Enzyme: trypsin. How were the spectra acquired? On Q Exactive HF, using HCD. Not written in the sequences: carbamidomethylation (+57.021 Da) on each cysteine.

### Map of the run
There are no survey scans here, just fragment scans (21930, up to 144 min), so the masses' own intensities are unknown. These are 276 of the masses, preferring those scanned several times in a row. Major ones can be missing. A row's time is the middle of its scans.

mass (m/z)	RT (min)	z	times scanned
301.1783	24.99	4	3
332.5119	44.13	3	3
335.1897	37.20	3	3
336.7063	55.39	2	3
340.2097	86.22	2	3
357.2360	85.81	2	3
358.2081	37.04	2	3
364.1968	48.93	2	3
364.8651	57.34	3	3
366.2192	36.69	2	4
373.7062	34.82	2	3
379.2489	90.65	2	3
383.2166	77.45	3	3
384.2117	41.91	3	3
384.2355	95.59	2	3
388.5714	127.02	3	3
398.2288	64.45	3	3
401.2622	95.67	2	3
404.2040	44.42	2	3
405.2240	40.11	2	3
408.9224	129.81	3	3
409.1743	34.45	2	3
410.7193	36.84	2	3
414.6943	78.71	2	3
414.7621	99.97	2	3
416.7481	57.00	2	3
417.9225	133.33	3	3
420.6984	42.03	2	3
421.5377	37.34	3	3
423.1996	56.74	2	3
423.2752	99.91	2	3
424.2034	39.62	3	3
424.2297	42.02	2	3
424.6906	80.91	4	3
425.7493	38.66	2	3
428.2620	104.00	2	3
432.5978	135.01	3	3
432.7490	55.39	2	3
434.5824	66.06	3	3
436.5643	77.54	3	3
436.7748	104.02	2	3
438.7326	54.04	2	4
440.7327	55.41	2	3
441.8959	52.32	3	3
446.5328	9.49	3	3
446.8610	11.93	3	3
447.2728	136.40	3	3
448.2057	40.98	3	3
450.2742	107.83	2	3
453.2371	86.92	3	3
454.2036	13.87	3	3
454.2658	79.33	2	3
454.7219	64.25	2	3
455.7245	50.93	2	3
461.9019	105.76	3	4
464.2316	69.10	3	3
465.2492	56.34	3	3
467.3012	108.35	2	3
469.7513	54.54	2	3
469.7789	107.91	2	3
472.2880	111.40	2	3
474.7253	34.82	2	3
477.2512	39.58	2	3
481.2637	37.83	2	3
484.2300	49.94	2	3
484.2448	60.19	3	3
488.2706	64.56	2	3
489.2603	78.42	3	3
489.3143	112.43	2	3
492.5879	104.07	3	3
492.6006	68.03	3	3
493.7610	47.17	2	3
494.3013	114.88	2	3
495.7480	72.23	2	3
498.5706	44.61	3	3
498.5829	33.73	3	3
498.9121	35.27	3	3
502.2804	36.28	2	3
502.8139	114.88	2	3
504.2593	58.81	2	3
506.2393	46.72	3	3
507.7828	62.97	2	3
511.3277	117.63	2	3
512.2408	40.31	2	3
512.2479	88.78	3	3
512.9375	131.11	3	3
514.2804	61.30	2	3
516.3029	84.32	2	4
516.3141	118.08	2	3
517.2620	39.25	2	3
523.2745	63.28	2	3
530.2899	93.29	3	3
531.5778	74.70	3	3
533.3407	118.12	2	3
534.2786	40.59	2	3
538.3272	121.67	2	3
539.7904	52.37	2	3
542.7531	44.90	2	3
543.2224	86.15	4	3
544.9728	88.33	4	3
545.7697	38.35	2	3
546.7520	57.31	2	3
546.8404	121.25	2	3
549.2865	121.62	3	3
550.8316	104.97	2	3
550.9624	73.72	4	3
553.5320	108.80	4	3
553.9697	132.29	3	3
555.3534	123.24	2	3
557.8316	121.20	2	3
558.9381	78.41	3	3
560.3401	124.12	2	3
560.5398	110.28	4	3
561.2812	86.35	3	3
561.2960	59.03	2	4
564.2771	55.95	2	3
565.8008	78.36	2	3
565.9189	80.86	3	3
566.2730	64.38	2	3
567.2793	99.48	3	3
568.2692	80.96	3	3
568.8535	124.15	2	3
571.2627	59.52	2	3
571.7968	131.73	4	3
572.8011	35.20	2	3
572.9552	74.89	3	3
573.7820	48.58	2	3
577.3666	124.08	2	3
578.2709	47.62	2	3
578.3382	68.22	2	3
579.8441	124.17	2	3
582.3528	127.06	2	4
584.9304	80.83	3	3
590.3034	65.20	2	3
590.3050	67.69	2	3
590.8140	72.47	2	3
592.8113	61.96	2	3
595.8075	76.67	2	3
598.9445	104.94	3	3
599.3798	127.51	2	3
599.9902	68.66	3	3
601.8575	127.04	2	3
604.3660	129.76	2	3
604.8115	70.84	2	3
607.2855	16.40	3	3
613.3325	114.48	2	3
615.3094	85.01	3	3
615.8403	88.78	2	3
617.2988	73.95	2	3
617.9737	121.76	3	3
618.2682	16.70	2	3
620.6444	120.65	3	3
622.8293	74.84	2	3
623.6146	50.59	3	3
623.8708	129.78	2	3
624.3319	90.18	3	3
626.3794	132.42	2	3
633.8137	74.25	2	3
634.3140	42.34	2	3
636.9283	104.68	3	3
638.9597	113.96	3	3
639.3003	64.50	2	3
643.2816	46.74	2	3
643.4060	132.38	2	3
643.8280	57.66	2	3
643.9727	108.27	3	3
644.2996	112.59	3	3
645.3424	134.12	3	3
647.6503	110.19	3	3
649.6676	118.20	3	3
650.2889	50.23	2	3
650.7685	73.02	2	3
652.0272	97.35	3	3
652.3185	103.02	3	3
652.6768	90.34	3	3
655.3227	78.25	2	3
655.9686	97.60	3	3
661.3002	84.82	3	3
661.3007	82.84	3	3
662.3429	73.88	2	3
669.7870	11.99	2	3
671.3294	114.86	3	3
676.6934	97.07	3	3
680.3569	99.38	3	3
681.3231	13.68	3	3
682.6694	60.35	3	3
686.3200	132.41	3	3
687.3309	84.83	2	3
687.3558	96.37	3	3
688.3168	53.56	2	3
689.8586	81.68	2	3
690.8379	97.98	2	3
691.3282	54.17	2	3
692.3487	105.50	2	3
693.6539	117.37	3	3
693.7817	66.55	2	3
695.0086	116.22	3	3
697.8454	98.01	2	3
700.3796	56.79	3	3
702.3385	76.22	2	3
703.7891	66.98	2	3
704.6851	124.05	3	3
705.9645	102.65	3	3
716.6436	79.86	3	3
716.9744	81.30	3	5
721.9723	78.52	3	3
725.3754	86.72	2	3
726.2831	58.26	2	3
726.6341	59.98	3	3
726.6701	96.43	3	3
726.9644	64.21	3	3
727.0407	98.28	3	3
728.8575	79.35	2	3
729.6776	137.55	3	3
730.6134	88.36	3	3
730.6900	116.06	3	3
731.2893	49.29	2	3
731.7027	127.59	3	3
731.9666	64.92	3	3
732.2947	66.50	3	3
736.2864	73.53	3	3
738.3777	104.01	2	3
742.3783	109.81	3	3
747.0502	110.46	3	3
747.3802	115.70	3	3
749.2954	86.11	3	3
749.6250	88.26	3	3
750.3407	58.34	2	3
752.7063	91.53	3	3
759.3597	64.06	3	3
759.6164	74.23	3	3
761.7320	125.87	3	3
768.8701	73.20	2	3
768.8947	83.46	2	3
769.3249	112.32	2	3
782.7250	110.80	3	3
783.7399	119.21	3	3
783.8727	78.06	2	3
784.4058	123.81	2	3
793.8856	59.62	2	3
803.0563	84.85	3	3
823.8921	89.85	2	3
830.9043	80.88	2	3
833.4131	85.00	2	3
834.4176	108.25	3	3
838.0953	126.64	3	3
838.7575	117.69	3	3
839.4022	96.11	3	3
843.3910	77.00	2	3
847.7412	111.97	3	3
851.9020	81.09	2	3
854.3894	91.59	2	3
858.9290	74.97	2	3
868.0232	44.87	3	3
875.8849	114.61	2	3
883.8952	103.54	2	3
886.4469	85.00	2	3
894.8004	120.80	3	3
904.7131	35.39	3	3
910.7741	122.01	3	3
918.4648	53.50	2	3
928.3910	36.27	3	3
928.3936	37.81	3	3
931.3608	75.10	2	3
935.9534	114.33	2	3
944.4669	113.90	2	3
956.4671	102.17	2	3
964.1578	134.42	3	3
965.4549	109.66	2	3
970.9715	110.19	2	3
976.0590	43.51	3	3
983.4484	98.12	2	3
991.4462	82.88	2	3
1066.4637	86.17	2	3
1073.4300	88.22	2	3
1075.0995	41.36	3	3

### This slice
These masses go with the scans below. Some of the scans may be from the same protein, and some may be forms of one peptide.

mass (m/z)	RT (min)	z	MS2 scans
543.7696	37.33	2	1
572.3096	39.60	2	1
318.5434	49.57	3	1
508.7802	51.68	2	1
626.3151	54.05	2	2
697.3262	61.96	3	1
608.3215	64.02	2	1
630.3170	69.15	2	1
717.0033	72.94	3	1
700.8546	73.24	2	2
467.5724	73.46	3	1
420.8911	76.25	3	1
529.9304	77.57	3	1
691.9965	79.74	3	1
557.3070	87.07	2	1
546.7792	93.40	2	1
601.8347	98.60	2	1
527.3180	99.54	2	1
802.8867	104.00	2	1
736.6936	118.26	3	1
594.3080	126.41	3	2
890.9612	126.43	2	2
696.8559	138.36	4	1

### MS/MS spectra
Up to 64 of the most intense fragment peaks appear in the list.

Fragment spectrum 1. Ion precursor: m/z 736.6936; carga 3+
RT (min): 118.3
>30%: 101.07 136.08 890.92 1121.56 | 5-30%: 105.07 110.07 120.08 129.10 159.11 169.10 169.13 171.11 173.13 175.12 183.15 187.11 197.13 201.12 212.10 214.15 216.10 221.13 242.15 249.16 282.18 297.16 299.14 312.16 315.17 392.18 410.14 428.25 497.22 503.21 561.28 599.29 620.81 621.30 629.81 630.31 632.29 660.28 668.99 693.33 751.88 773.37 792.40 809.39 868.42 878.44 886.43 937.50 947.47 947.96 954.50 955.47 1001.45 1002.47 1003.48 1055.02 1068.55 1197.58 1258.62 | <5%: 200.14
Best match: VSQLYDMIHPNASETFTVR (confidence 0.99)
Fragment ions:
m/z 101.07: imm Q
m/z 110.07: imm H
m/z 120.08: imm F
m/z 136.08: imm Y
m/z 159.11: a2
m/z 169.10: b2-H2O
m/z 173.13: int. TV-CO
m/z 175.12: y1
m/z 187.11: b2
m/z 201.12: int. TV
m/z 212.10: int. PN
m/z 214.15: int. QL-CO
m/z 216.10: int. SQ
m/z 242.15: int. QL
m/z 297.16: b3-H2O
m/z 315.17: b3
m/z 392.18: int. LYD
m/z 410.14: int. YDM
m/z 428.25: b4
m/z 497.22: int. DMIH
m/z 561.28: y10²⁺
m/z 620.81: y11-H2O²⁺
m/z 621.30: y11-NH3²⁺
m/z 629.81: y11²⁺
m/z 630.31: y11²⁺ M+1
m/z 751.88: y13²⁺
m/z 809.39: y14²⁺
m/z 890.92: y15²⁺
m/z 947.47: y16²⁺
m/z 947.96: y16²⁺ M+1
m/z 1121.56: y10
m/z 1258.62: y11

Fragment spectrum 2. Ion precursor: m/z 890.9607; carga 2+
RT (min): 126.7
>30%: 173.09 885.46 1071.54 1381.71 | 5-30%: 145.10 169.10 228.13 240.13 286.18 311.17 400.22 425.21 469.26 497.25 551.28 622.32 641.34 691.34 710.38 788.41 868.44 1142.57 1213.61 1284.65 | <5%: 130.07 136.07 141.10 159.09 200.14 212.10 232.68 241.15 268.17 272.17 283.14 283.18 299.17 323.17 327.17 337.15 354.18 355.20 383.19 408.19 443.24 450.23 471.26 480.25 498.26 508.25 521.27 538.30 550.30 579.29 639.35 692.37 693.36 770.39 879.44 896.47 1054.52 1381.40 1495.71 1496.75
Best match: TALNPAAAWPFPTGNRP (confidence 0.99)
Fragment ions:
m/z 141.10: int. PA-CO
m/z 145.10: a2
m/z 159.09: imm W
m/z 169.10: int. PA
m/z 173.09: b2
m/z 200.14: int. LN-CO
m/z 212.10: int. NP
m/z 228.13: int. LN
m/z 240.13: int. PAA
m/z 268.17: b3-H2O
m/z 272.17: y2
m/z 283.14: int. NPA
m/z 286.18: b3
m/z 299.17: int. ALN
m/z 311.17: int. PAAA
m/z 354.18: int. NPAA
m/z 383.19: b4-NH3
m/z 400.22: b4
m/z 443.24: y4
m/z 480.25: b5-NH3
m/z 497.25: int. PAAAW
m/z 550.30: b6-H2O
m/z 551.28: b6-NH3
m/z 622.32: b7-NH3
m/z 639.35: b7
m/z 641.34: y6
m/z 692.37: b8-H2O
m/z 693.36: b8-NH3
m/z 710.38: b8
m/z 770.39: y7-H2O
m/z 788.41: y7
m/z 868.44: y8-NH3
m/z 879.44: b9-NH3
m/z 885.46: y8
m/z 896.47: b9
m/z 1054.52: y9-NH3
m/z 1071.54: y9
m/z 1142.57: y10
m/z 1213.61: y11
m/z 1284.65: y12
m/z 1381.71: y13

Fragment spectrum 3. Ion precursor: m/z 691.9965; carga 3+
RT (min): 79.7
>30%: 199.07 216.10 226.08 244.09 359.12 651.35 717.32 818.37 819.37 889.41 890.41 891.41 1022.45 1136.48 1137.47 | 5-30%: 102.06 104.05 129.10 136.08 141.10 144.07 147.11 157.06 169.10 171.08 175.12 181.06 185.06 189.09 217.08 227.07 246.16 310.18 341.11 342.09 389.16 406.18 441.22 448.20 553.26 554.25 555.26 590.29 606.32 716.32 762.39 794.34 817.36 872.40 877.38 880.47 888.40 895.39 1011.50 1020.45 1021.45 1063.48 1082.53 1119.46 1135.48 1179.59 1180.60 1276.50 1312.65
Best match: LGHNEQDTPAMTQPLMYK (confidence 0.99)
Fragment ions:
m/z 102.06: imm E
m/z 104.05: imm M
m/z 129.10: y1-H2O
m/z 136.08: imm Y
m/z 147.11: y1
m/z 310.18: y2
m/z 389.16: b7-NH3²⁺
m/z 441.22: y3
m/z 448.20: b8²⁺
m/z 590.29: y10²⁺
m/z 651.35: y5
m/z 762.39: y6-NH3
m/z 794.34: b7
m/z 818.37: y14-NH3²⁺
m/z 877.38: b8-H2O
m/z 880.47: y7
m/z 895.39: b8
m/z 1011.50: y8
m/z 1063.48: b10
m/z 1082.53: y9
m/z 1179.59: y10

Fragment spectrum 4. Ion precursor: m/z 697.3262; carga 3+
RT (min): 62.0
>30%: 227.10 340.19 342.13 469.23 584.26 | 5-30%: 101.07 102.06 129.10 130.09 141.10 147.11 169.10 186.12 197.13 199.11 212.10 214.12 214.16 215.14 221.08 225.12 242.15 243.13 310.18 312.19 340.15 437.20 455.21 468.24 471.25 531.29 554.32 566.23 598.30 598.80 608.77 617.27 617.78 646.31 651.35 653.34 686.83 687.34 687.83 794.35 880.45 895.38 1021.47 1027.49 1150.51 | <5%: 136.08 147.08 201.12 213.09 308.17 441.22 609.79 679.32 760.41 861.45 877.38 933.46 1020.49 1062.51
Compared with scan 3, the neutral mass is about 15.99 Da heavier. Recurring here: scan 3's b7, b8, y1, y2, y3, y5 and y7. Shifted by that mass, divided by the ion's charge: that scan's y8 to 1027.49, y10²⁺ to 598.30.
Best match: LGHNEQDTPAM[Oxidation]TQPLMYK (confidence 0.99)
Fragment ions:
m/z 101.07: imm Q
m/z 102.06: imm E
m/z 129.10: y1-H2O
m/z 130.09: y1-NH3
m/z 136.08: imm Y
m/z 147.08: y2-NH3²⁺
m/z 147.11: y1
m/z 308.17: b3
m/z 310.18: y2
m/z 441.22: y3
m/z 598.30: y10²⁺
m/z 598.80: y10²⁺ M+1
m/z 651.35: y5
m/z 679.32: b6
m/z 794.35: b7
m/z 877.38: b8-H2O
m/z 880.45: y7
m/z 895.38: b8
m/z 1027.49: y8

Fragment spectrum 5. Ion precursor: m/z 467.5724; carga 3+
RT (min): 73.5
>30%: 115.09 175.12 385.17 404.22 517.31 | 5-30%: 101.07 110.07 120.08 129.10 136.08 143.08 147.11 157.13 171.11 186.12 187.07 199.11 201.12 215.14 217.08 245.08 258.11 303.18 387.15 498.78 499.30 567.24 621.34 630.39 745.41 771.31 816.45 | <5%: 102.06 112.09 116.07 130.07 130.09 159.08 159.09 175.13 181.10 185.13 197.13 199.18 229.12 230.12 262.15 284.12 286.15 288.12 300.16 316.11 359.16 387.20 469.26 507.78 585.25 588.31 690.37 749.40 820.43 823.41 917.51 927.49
Best match: AADEPTADLLTQR (confidence 0.99)
Fragment ions:
m/z 101.07: imm Q
m/z 102.06: imm E
m/z 112.09: imm R-NH3
m/z 115.09: a2
m/z 143.08: b2
m/z 159.08: int. AD-CO
m/z 171.11: int. PT-CO
m/z 175.12: y1
m/z 181.10: int. PT-H2O
m/z 187.07: int. AD
m/z 197.13: int. LT-H2O
m/z 199.11: int. PT
m/z 201.12: int. DL-CO
m/z 215.14: int. LT
m/z 217.08: int. DE-CO
m/z 229.12: int. DL
m/z 230.12: a3
m/z 245.08: int. DE
m/z 258.11: b3
m/z 286.15: y2-NH3
m/z 288.12: int. TAD
m/z 300.16: int. ADL
m/z 303.18: y2
m/z 316.11: int. ADE
m/z 359.16: a4
m/z 385.17: int. PTAD
m/z 387.15: b4
m/z 387.20: y3-NH3
m/z 404.22: y3
m/z 498.78: y9-H2O²⁺
m/z 499.30: y4-H2O
m/z 507.78: y9²⁺
m/z 517.31: y4
m/z 567.24: b6-H2O
m/z 585.25: b6
m/z 630.39: y5
m/z 745.41: y6
m/z 771.31: b8
m/z 816.45: y7
m/z 917.51: y8

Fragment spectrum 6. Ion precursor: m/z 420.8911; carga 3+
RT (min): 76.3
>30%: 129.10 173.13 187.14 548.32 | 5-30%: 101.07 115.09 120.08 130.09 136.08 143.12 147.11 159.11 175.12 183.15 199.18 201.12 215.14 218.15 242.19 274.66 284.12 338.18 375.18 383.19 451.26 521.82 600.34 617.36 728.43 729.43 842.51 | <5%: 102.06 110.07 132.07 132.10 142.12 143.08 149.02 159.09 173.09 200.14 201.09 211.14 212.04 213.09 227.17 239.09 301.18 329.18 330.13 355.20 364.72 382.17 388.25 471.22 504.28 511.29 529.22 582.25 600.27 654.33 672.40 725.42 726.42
Best match: AAAEEAGLPLYR (confidence 0.99)
Fragment ions:
m/z 102.06: imm E
m/z 115.09: a2
m/z 136.08: imm Y
m/z 143.08: b2
m/z 175.12: y1
m/z 274.66: y4²⁺
m/z 330.13: int. AEE
m/z 338.18: y2
m/z 451.26: y3
m/z 548.32: y4
m/z 582.25: b7-H2O
m/z 600.27: b7

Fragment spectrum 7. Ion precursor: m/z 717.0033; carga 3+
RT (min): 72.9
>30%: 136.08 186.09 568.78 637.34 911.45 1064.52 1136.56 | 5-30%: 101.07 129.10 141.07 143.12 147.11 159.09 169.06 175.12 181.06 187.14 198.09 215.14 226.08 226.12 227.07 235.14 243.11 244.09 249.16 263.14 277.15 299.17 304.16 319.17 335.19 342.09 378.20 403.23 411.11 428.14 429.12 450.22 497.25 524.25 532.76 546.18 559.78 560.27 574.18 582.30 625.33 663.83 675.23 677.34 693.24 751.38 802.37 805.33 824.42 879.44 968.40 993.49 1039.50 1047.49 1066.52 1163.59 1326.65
Best match: QDDSYTLYVANQNPHVER (confidence 0.99)
Fragment ions:
m/z 101.07: a1
m/z 136.08: imm Y
m/z 175.12: y1
m/z 186.09: int. AN
m/z 187.14: int. TL-CO
m/z 215.14: int. TL
m/z 226.08: b2-H2O
m/z 227.07: b2-NH3
m/z 235.14: int. YV-CO
m/z 243.11: int. NQ
m/z 244.09: b2
m/z 249.16: int. LY-CO
m/z 263.14: int. YV
m/z 277.15: int. LY
m/z 304.16: y2
m/z 319.17: y5²⁺
m/z 342.09: b3-NH3
m/z 378.20: int. YTL
m/z 403.23: y3
m/z 428.14: b4-H2O
m/z 429.12: b4-NH3
m/z 497.25: y8²⁺
m/z 524.25: y9-NH3²⁺
m/z 532.76: y9²⁺
m/z 582.30: y10²⁺
m/z 637.34: y5
m/z 663.83: y11²⁺
m/z 693.24: b6-NH3
m/z 751.38: y6
m/z 805.33: b7-H2O
m/z 879.44: y7
m/z 968.40: b8-H2O
m/z 993.49: y8
m/z 1047.49: y9-NH3
m/z 1064.52: y9
m/z 1163.59: y10
m/z 1326.65: y11

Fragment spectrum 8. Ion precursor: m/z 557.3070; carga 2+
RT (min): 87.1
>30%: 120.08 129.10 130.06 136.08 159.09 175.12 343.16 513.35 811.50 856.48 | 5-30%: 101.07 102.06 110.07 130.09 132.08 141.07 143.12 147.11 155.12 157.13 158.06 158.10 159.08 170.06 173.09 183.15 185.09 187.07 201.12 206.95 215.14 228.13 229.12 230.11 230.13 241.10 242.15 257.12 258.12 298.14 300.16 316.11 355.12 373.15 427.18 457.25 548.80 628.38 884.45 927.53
Best match: WADLDPLKR (confidence 0.99)
Fragment ions:
m/z 159.09: imm W
m/z 175.12: y1
m/z 230.13: a2
m/z 258.12: b2
m/z 300.16: int. ADL
m/z 373.15: b3
m/z 513.35: y4
m/z 628.38: y5
m/z 856.48: y7
m/z 927.53: y8

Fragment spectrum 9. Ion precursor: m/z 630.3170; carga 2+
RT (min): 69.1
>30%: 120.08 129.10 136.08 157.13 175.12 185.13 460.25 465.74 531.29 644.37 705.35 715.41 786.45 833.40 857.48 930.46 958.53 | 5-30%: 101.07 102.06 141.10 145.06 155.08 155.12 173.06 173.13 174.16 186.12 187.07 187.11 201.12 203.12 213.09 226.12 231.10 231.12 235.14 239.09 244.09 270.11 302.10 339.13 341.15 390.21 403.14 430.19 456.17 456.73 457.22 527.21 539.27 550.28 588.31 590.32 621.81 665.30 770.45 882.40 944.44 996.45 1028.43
Best match: DGETAAALAAVDR (confidence 0.99)
Fragment ions:
m/z 102.06: imm E
m/z 145.06: a2
m/z 173.06: b2
m/z 175.12: y1
m/z 302.10: b3
m/z 403.14: b4
m/z 456.17: b5-H2O
m/z 460.25: y4
m/z 527.21: b6-H2O
m/z 531.29: y5
m/z 621.81: prec-NH3²⁺
m/z 644.37: y6
m/z 715.41: y7
m/z 786.45: y8
m/z 857.48: y9
m/z 958.53: y10

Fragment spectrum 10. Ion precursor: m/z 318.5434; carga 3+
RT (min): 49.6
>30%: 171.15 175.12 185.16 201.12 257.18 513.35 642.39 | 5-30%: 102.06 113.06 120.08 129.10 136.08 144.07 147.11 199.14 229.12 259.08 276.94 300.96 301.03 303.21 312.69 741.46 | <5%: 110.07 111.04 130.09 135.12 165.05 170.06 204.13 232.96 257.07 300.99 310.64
Best match: LVVEPIKR (confidence 0.99)
Fragment ions:
m/z 102.06: imm E
m/z 171.15: int. VV-CO
m/z 175.12: y1
m/z 185.16: a2
m/z 199.14: int. VV
m/z 201.12: int. VE-CO
m/z 229.12: int. VE
m/z 257.18: y4²⁺
m/z 303.21: y2
m/z 312.69: y5-H2O²⁺
m/z 513.35: y4
m/z 642.39: y5
m/z 741.46: y6

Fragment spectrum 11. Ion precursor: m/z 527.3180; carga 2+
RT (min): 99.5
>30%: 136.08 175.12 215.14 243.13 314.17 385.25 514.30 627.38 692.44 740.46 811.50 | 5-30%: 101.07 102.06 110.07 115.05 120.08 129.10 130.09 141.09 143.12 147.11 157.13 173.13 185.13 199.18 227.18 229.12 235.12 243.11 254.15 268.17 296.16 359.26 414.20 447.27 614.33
Best match: ELALLEPLR (confidence 0.99)
Fragment ions:
m/z 102.06: a1
m/z 157.13: int. LA-CO
m/z 175.12: y1
m/z 185.13: int. LA
m/z 199.18: int. LL-CO
m/z 215.14: a2
m/z 227.18: int. LL
m/z 243.13: b2
m/z 296.16: b3-H2O
m/z 314.17: b3
m/z 385.25: y3
m/z 514.30: y4
m/z 627.38: y5
m/z 740.46: y6
m/z 811.50: y7

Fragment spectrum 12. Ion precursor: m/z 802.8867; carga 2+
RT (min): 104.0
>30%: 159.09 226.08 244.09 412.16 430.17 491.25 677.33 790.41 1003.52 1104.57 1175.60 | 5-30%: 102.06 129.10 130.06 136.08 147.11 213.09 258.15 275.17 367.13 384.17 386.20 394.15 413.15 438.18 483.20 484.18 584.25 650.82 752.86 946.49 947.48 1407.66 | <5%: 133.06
Best match: ENWATGGVLWSEQK (confidence 0.99)
Fragment ions:
m/z 102.06: a1
m/z 129.10: y1-H2O
m/z 147.11: y1
m/z 159.09: imm W
m/z 226.08: b2-H2O
m/z 244.09: b2
m/z 258.15: y2-NH3
m/z 275.17: y2
m/z 386.20: y3-H2O
m/z 412.16: b3-H2O
m/z 413.15: b3-NH3
m/z 430.17: b3
m/z 483.20: b4-H2O
m/z 484.18: b4-NH3
m/z 491.25: y4
m/z 584.25: b5-H2O
m/z 677.33: y5
m/z 790.41: y6
m/z 946.49: y8
m/z 1003.52: y9
m/z 1104.57: y10
m/z 1175.60: y11

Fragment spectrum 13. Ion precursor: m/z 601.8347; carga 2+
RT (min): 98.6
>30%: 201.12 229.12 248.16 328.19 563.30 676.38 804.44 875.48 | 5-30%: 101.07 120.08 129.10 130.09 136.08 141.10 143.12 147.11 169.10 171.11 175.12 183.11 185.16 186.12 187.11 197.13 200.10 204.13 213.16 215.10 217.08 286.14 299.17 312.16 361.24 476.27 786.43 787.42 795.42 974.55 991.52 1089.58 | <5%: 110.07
Best match: LDVAQLSDITK (confidence 0.99)
Fragment ions:
m/z 101.07: imm Q
m/z 129.10: y1-H2O
m/z 130.09: y1-NH3
m/z 143.12: int. VA-CO
m/z 147.11: y1
m/z 171.11: int. VA
m/z 187.11: int. DV-CO
m/z 200.10: int. AQ
m/z 201.12: a2
m/z 215.10: int. DV
m/z 229.12: b2
m/z 248.16: y2
m/z 286.14: int. DVA
m/z 299.17: int. VAQ
m/z 328.19: b3
m/z 361.24: y3
m/z 476.27: y4
m/z 563.30: y5
m/z 676.38: y6
m/z 786.43: y7-H2O
m/z 787.42: y7-NH3
m/z 804.44: y7
m/z 875.48: y8
m/z 974.55: y9
m/z 1089.58: y10

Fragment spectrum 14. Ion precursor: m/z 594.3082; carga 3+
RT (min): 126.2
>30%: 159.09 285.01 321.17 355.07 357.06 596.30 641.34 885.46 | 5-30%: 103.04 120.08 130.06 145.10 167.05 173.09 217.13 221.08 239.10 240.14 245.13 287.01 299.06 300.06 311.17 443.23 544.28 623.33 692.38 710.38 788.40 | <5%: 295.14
Same neutral mass as scan 2, in a different charge state. The peaks in common include that scan's b2, b8, y4, y6, y7 and y8.
Best match: TALNPAAAWPFPTGNRP (confidence 0.90)
Fragment ions:
m/z 120.08: imm F
m/z 145.10: a2
m/z 159.09: imm W
m/z 173.09: b2
m/z 217.13: int. PF-CO
m/z 240.14: int. PAA
m/z 245.13: int. PF
m/z 311.17: int. PAAA
m/z 321.17: y6²⁺
m/z 443.23: y4
m/z 544.28: y5
m/z 623.33: y6-H2O
m/z 641.34: y6
m/z 692.38: b8-H2O
m/z 710.38: b8
m/z 788.40: y7
m/z 885.46: y8

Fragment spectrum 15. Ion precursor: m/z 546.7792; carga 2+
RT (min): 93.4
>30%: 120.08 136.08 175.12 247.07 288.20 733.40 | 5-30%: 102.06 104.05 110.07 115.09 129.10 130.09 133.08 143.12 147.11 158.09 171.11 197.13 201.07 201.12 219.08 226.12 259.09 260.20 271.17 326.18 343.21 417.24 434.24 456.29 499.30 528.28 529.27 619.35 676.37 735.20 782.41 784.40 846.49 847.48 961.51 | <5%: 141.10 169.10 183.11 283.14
Best match: MDLGGYLPAR (confidence 0.99)
Fragment ions:
m/z 104.05: imm M
m/z 136.08: imm Y
m/z 141.10: int. PA-CO
m/z 143.12: int. LG-CO
m/z 158.09: y1-NH3
m/z 169.10: int. PA
m/z 171.11: int. LG
m/z 175.12: y1
m/z 219.08: a2
m/z 247.07: b2
m/z 326.18: y3-NH3
m/z 343.21: y3
m/z 456.29: y4
m/z 619.35: y5
m/z 676.37: y6
m/z 733.40: y7
m/z 846.49: y8
m/z 961.51: y9

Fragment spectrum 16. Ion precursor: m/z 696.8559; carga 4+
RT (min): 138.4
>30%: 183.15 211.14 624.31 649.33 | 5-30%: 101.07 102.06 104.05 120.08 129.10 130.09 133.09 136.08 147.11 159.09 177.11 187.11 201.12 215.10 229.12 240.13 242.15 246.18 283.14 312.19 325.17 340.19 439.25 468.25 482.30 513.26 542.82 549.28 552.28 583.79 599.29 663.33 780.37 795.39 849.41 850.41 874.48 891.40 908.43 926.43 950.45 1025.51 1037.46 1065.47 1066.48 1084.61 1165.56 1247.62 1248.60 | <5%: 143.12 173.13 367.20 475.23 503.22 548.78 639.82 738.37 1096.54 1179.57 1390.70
Best match: LAGAPAAEGVVCSLAGLPLEQMPGGAGYK (confidence 0.90)
Fragment ions:
m/z 101.07: imm Q
m/z 102.06: imm E
m/z 104.05: imm M
m/z 129.10: y1-H2O
m/z 130.09: y1-NH3
m/z 136.08: imm Y
m/z 147.11: y1
m/z 240.13: int. APA
m/z 242.15: b3
m/z 325.17: y7²⁺
m/z 340.19: int. PLE
m/z 367.20: y3
m/z 468.25: int. PLEQ
m/z 503.22: int. PGGAGY
m/z 552.28: y6
m/z 599.29: int. PLEQM
m/z 624.31: y12²⁺
m/z 649.33: y7
m/z 738.37: b9
m/z 780.37: y8
m/z 891.40: y9-NH3
m/z 908.43: y9
m/z 1037.46: y10
m/z 1096.54: b12
m/z 1165.56: b13-H2O
m/z 1179.57: y24-NH3²⁺
m/z 1247.62: y12

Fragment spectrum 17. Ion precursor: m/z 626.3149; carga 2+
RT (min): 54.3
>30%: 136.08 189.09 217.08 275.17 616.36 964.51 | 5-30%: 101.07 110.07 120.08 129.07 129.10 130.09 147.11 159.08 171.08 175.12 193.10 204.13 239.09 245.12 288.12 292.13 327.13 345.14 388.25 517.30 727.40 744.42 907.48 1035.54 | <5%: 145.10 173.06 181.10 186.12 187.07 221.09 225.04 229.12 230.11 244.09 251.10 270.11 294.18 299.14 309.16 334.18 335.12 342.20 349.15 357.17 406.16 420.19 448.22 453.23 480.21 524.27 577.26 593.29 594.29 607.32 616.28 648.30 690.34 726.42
Best match: TDAGYQVEIAGK (confidence 0.99)
Fragment ions:
m/z 101.07: imm Q
m/z 129.07: int. AG
m/z 129.10: y1-H2O
m/z 130.09: y1-NH3
m/z 136.08: imm Y
m/z 147.11: y1
m/z 159.08: int. DA-CO
m/z 186.12: y2-H2O
m/z 187.07: int. DA
m/z 189.09: a2
m/z 204.13: y2
m/z 217.08: b2
m/z 229.12: int. VE
m/z 244.09: int. DAG
m/z 270.11: b3-H2O
m/z 275.17: y3
m/z 288.12: b3
m/z 292.13: int. YQ
m/z 327.13: b4-H2O
m/z 342.20: int. VEI
m/z 345.14: b4
m/z 349.15: int. GYQ
m/z 357.17: int. QVE
m/z 388.25: y4
m/z 420.19: int. AGYQ
m/z 448.22: int. GYQV
m/z 517.30: y5
m/z 616.36: y6
m/z 726.42: y7-H2O
m/z 727.40: y7-NH3
m/z 744.42: y7
m/z 907.48: y8
m/z 964.51: y9
m/z 1035.54: y10

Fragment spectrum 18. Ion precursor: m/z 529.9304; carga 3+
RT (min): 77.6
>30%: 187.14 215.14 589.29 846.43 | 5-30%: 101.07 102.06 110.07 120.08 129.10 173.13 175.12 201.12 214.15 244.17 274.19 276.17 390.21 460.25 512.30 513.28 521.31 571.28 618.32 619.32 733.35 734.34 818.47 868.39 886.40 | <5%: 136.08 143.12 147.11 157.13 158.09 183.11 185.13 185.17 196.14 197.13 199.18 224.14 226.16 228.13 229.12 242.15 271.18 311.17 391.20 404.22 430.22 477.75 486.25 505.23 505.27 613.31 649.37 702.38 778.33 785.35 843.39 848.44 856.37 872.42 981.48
Best match: FNLHTGDTIEGEVR (confidence 0.99)
Fragment ions:
m/z 102.06: imm E
m/z 110.07: imm H
m/z 120.08: imm F
m/z 158.09: y1-NH3
m/z 175.12: y1
m/z 274.19: y2
m/z 460.25: y4
m/z 571.28: y5-H2O
m/z 589.29: y5
m/z 613.31: b5
m/z 702.38: y6
m/z 785.35: b7
m/z 868.39: b8-H2O
m/z 886.40: b8
m/z 981.48: b9-H2O

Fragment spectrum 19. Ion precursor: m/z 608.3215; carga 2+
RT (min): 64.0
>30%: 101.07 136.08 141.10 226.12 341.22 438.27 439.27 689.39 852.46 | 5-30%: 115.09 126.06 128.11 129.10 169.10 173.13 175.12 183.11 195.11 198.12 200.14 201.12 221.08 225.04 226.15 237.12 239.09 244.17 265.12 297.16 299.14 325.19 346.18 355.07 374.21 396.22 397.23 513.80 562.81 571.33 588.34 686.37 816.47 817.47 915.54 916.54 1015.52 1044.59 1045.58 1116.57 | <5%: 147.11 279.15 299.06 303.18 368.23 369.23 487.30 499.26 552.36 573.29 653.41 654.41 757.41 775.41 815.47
Best match: VTYYTTIAGAR (confidence 0.99)
Fragment ions:
m/z 136.08: imm Y
m/z 173.13: a2
m/z 175.12: y1
m/z 183.11: b2-H2O
m/z 201.12: b2
m/z 303.18: y3
m/z 346.18: b3-H2O
m/z 374.21: y4
m/z 487.30: y5
m/z 499.26: y9-H2O²⁺
m/z 588.34: y6
m/z 689.39: y7
m/z 852.46: y8
m/z 1015.52: y9
m/z 1116.57: y10

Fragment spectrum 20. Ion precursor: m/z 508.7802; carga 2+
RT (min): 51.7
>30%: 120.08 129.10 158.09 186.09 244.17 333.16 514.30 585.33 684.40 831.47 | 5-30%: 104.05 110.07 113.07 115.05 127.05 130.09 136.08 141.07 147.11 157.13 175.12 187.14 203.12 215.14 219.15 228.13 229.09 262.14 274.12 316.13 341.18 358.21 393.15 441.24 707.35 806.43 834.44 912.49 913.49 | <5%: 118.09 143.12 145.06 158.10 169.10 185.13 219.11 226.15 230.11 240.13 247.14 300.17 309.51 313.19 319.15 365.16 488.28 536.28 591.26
Best match: NAFVAGVNPK (confidence 0.99)
Fragment ions:
m/z 120.08: imm F
m/z 129.10: y1-H2O
m/z 130.09: y1-NH3
m/z 147.11: y1
m/z 158.09: a2
m/z 186.09: b2
m/z 219.11: int. AF
m/z 219.15: int. FV-CO
m/z 226.15: y2-H2O
m/z 228.13: int. VAG
m/z 244.17: y2
m/z 247.14: int. FV
m/z 316.13: b3-NH3
m/z 333.16: b3
m/z 341.18: y3-NH3
m/z 358.21: y3
m/z 514.30: y5
m/z 585.33: y6
m/z 684.40: y7
m/z 831.47: y8

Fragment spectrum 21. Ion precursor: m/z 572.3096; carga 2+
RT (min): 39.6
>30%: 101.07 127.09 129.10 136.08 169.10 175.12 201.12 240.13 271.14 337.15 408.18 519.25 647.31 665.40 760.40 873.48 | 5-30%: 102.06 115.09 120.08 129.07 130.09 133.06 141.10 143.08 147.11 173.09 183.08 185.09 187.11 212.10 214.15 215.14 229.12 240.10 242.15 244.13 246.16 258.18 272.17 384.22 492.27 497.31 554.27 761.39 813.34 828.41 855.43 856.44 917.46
Best match: AAQLLQQTDR (confidence 0.99)
Fragment ions:
m/z 101.07: imm Q
m/z 115.09: a2
m/z 143.08: b2
m/z 175.12: y1
m/z 271.14: b3
m/z 384.22: b4
m/z 492.27: y8-H2O²⁺
m/z 497.31: b5
m/z 519.25: y4
m/z 647.31: y5
m/z 760.40: y6
m/z 873.48: y7

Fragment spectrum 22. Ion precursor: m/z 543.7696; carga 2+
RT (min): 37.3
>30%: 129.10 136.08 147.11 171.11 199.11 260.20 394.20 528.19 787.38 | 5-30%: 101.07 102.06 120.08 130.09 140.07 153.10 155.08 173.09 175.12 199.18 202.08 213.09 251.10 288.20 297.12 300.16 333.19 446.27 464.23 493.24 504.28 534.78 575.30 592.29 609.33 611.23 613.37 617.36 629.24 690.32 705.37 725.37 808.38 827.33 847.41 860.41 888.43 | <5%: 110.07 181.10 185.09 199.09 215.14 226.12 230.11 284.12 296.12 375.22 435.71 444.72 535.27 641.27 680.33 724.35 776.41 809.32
Best match: TPTPDAEDIK (confidence 0.99)
Fragment ions:
m/z 102.06: imm E
m/z 129.10: y1-H2O
m/z 130.09: y1-NH3
m/z 147.11: y1
m/z 171.11: a2
m/z 181.10: b2-H2O
m/z 185.09: int. PD-CO
m/z 199.11: b2
m/z 213.09: int. PD
m/z 260.20: y2
m/z 284.12: int. PDA
m/z 300.16: b3
m/z 375.22: y3
m/z 394.20: y7²⁺
m/z 435.71: y8-H2O²⁺
m/z 444.72: y8²⁺
m/z 493.24: y9²⁺
m/z 528.19: int. PDAED
m/z 575.30: y5
m/z 641.27: int. PDAEDI
m/z 690.32: y6
m/z 787.38: y7
m/z 827.33: b8
m/z 888.43: y8

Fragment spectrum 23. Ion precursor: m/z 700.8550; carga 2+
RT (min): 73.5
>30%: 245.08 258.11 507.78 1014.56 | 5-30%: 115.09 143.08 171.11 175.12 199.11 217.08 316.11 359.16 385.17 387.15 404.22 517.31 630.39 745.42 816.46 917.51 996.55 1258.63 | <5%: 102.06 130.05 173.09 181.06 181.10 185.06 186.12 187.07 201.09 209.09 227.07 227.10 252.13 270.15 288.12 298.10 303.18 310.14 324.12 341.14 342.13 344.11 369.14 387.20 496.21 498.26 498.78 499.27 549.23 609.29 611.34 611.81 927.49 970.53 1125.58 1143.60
Same neutral mass as scan 5, in a different charge state and at about the same time. Recurring here: scan 5's y2, y3, y4, y5, y6, y7, y8 and y9²⁺.
Best match: AADEPTADLLTQR (confidence 0.99)
Fragment ions:
m/z 102.06: imm E
m/z 115.09: a2
m/z 143.08: b2
m/z 171.11: int. PT-CO
m/z 173.09: int. TA
m/z 175.12: y1
m/z 181.10: int. PT-H2O
m/z 187.07: int. AD
m/z 199.11: int. PT
m/z 209.09: int. EP-H2O
m/z 217.08: int. DE-CO
m/z 227.07: int. DE-H2O
m/z 227.10: int. EP
m/z 245.08: int. DE
m/z 252.13: int. PTA-H2O
m/z 258.11: b3
m/z 270.15: int. PTA
m/z 288.12: int. TAD
m/z 298.10: int. ADE-H2O
m/z 303.18: y2
m/z 316.11: int. ADE
m/z 324.12: int. DEP-H2O
m/z 342.13: int. DEP
m/z 359.16: a4
m/z 369.14: b4-H2O
m/z 385.17: int. PTAD
m/z 387.15: b4
m/z 387.20: y3-NH3
m/z 404.22: y3
m/z 498.26: int. PTADL
m/z 498.78: y9-H2O²⁺
m/z 499.27: y9-NH3²⁺
m/z 507.78: y9²⁺
m/z 517.31: y4
m/z 611.34: int. PTADLL
m/z 630.39: y5
m/z 745.42: y6
m/z 816.46: y7
m/z 917.51: y8
m/z 996.55: y9-H2O
m/z 1014.56: y9
m/z 1143.60: y10
m/z 1258.63: y11

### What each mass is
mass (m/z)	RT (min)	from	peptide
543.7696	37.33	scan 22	TPTPDAEDIK
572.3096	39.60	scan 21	AAQLLQQTDR
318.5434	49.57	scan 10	LVVEPIKR
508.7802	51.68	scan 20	NAFVAGVNPK
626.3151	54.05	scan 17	TDAGYQVEIAGK
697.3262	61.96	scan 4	LGHNEQDTPAM[Oxidation]TQPLMYK
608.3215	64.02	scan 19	VTYYTTIAGAR
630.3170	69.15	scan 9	DGETAAALAAVDR
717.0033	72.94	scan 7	QDDSYTLYVANQNPHVER
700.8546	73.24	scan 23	AADEPTADLLTQR
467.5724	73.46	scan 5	AADEPTADLLTQR
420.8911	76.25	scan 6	AAAEEAGLPLYR
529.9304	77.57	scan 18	FNLHTGDTIEGEVR
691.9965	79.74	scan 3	LGHNEQDTPAMTQPLMYK
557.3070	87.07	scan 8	WADLDPLKR
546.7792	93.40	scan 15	MDLGGYLPAR
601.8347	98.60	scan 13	LDVAQLSDITK
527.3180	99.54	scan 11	ELALLEPLR
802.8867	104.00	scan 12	ENWATGGVLWSEQK
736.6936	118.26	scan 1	VSQLYDMIHPNASETFTVR
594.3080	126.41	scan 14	TALNPAAAWPFPTGNRP
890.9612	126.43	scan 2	TALNPAAAWPFPTGNRP
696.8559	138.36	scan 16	LAGAPAAEGVVCSLAGLPLEQMPGGAGYK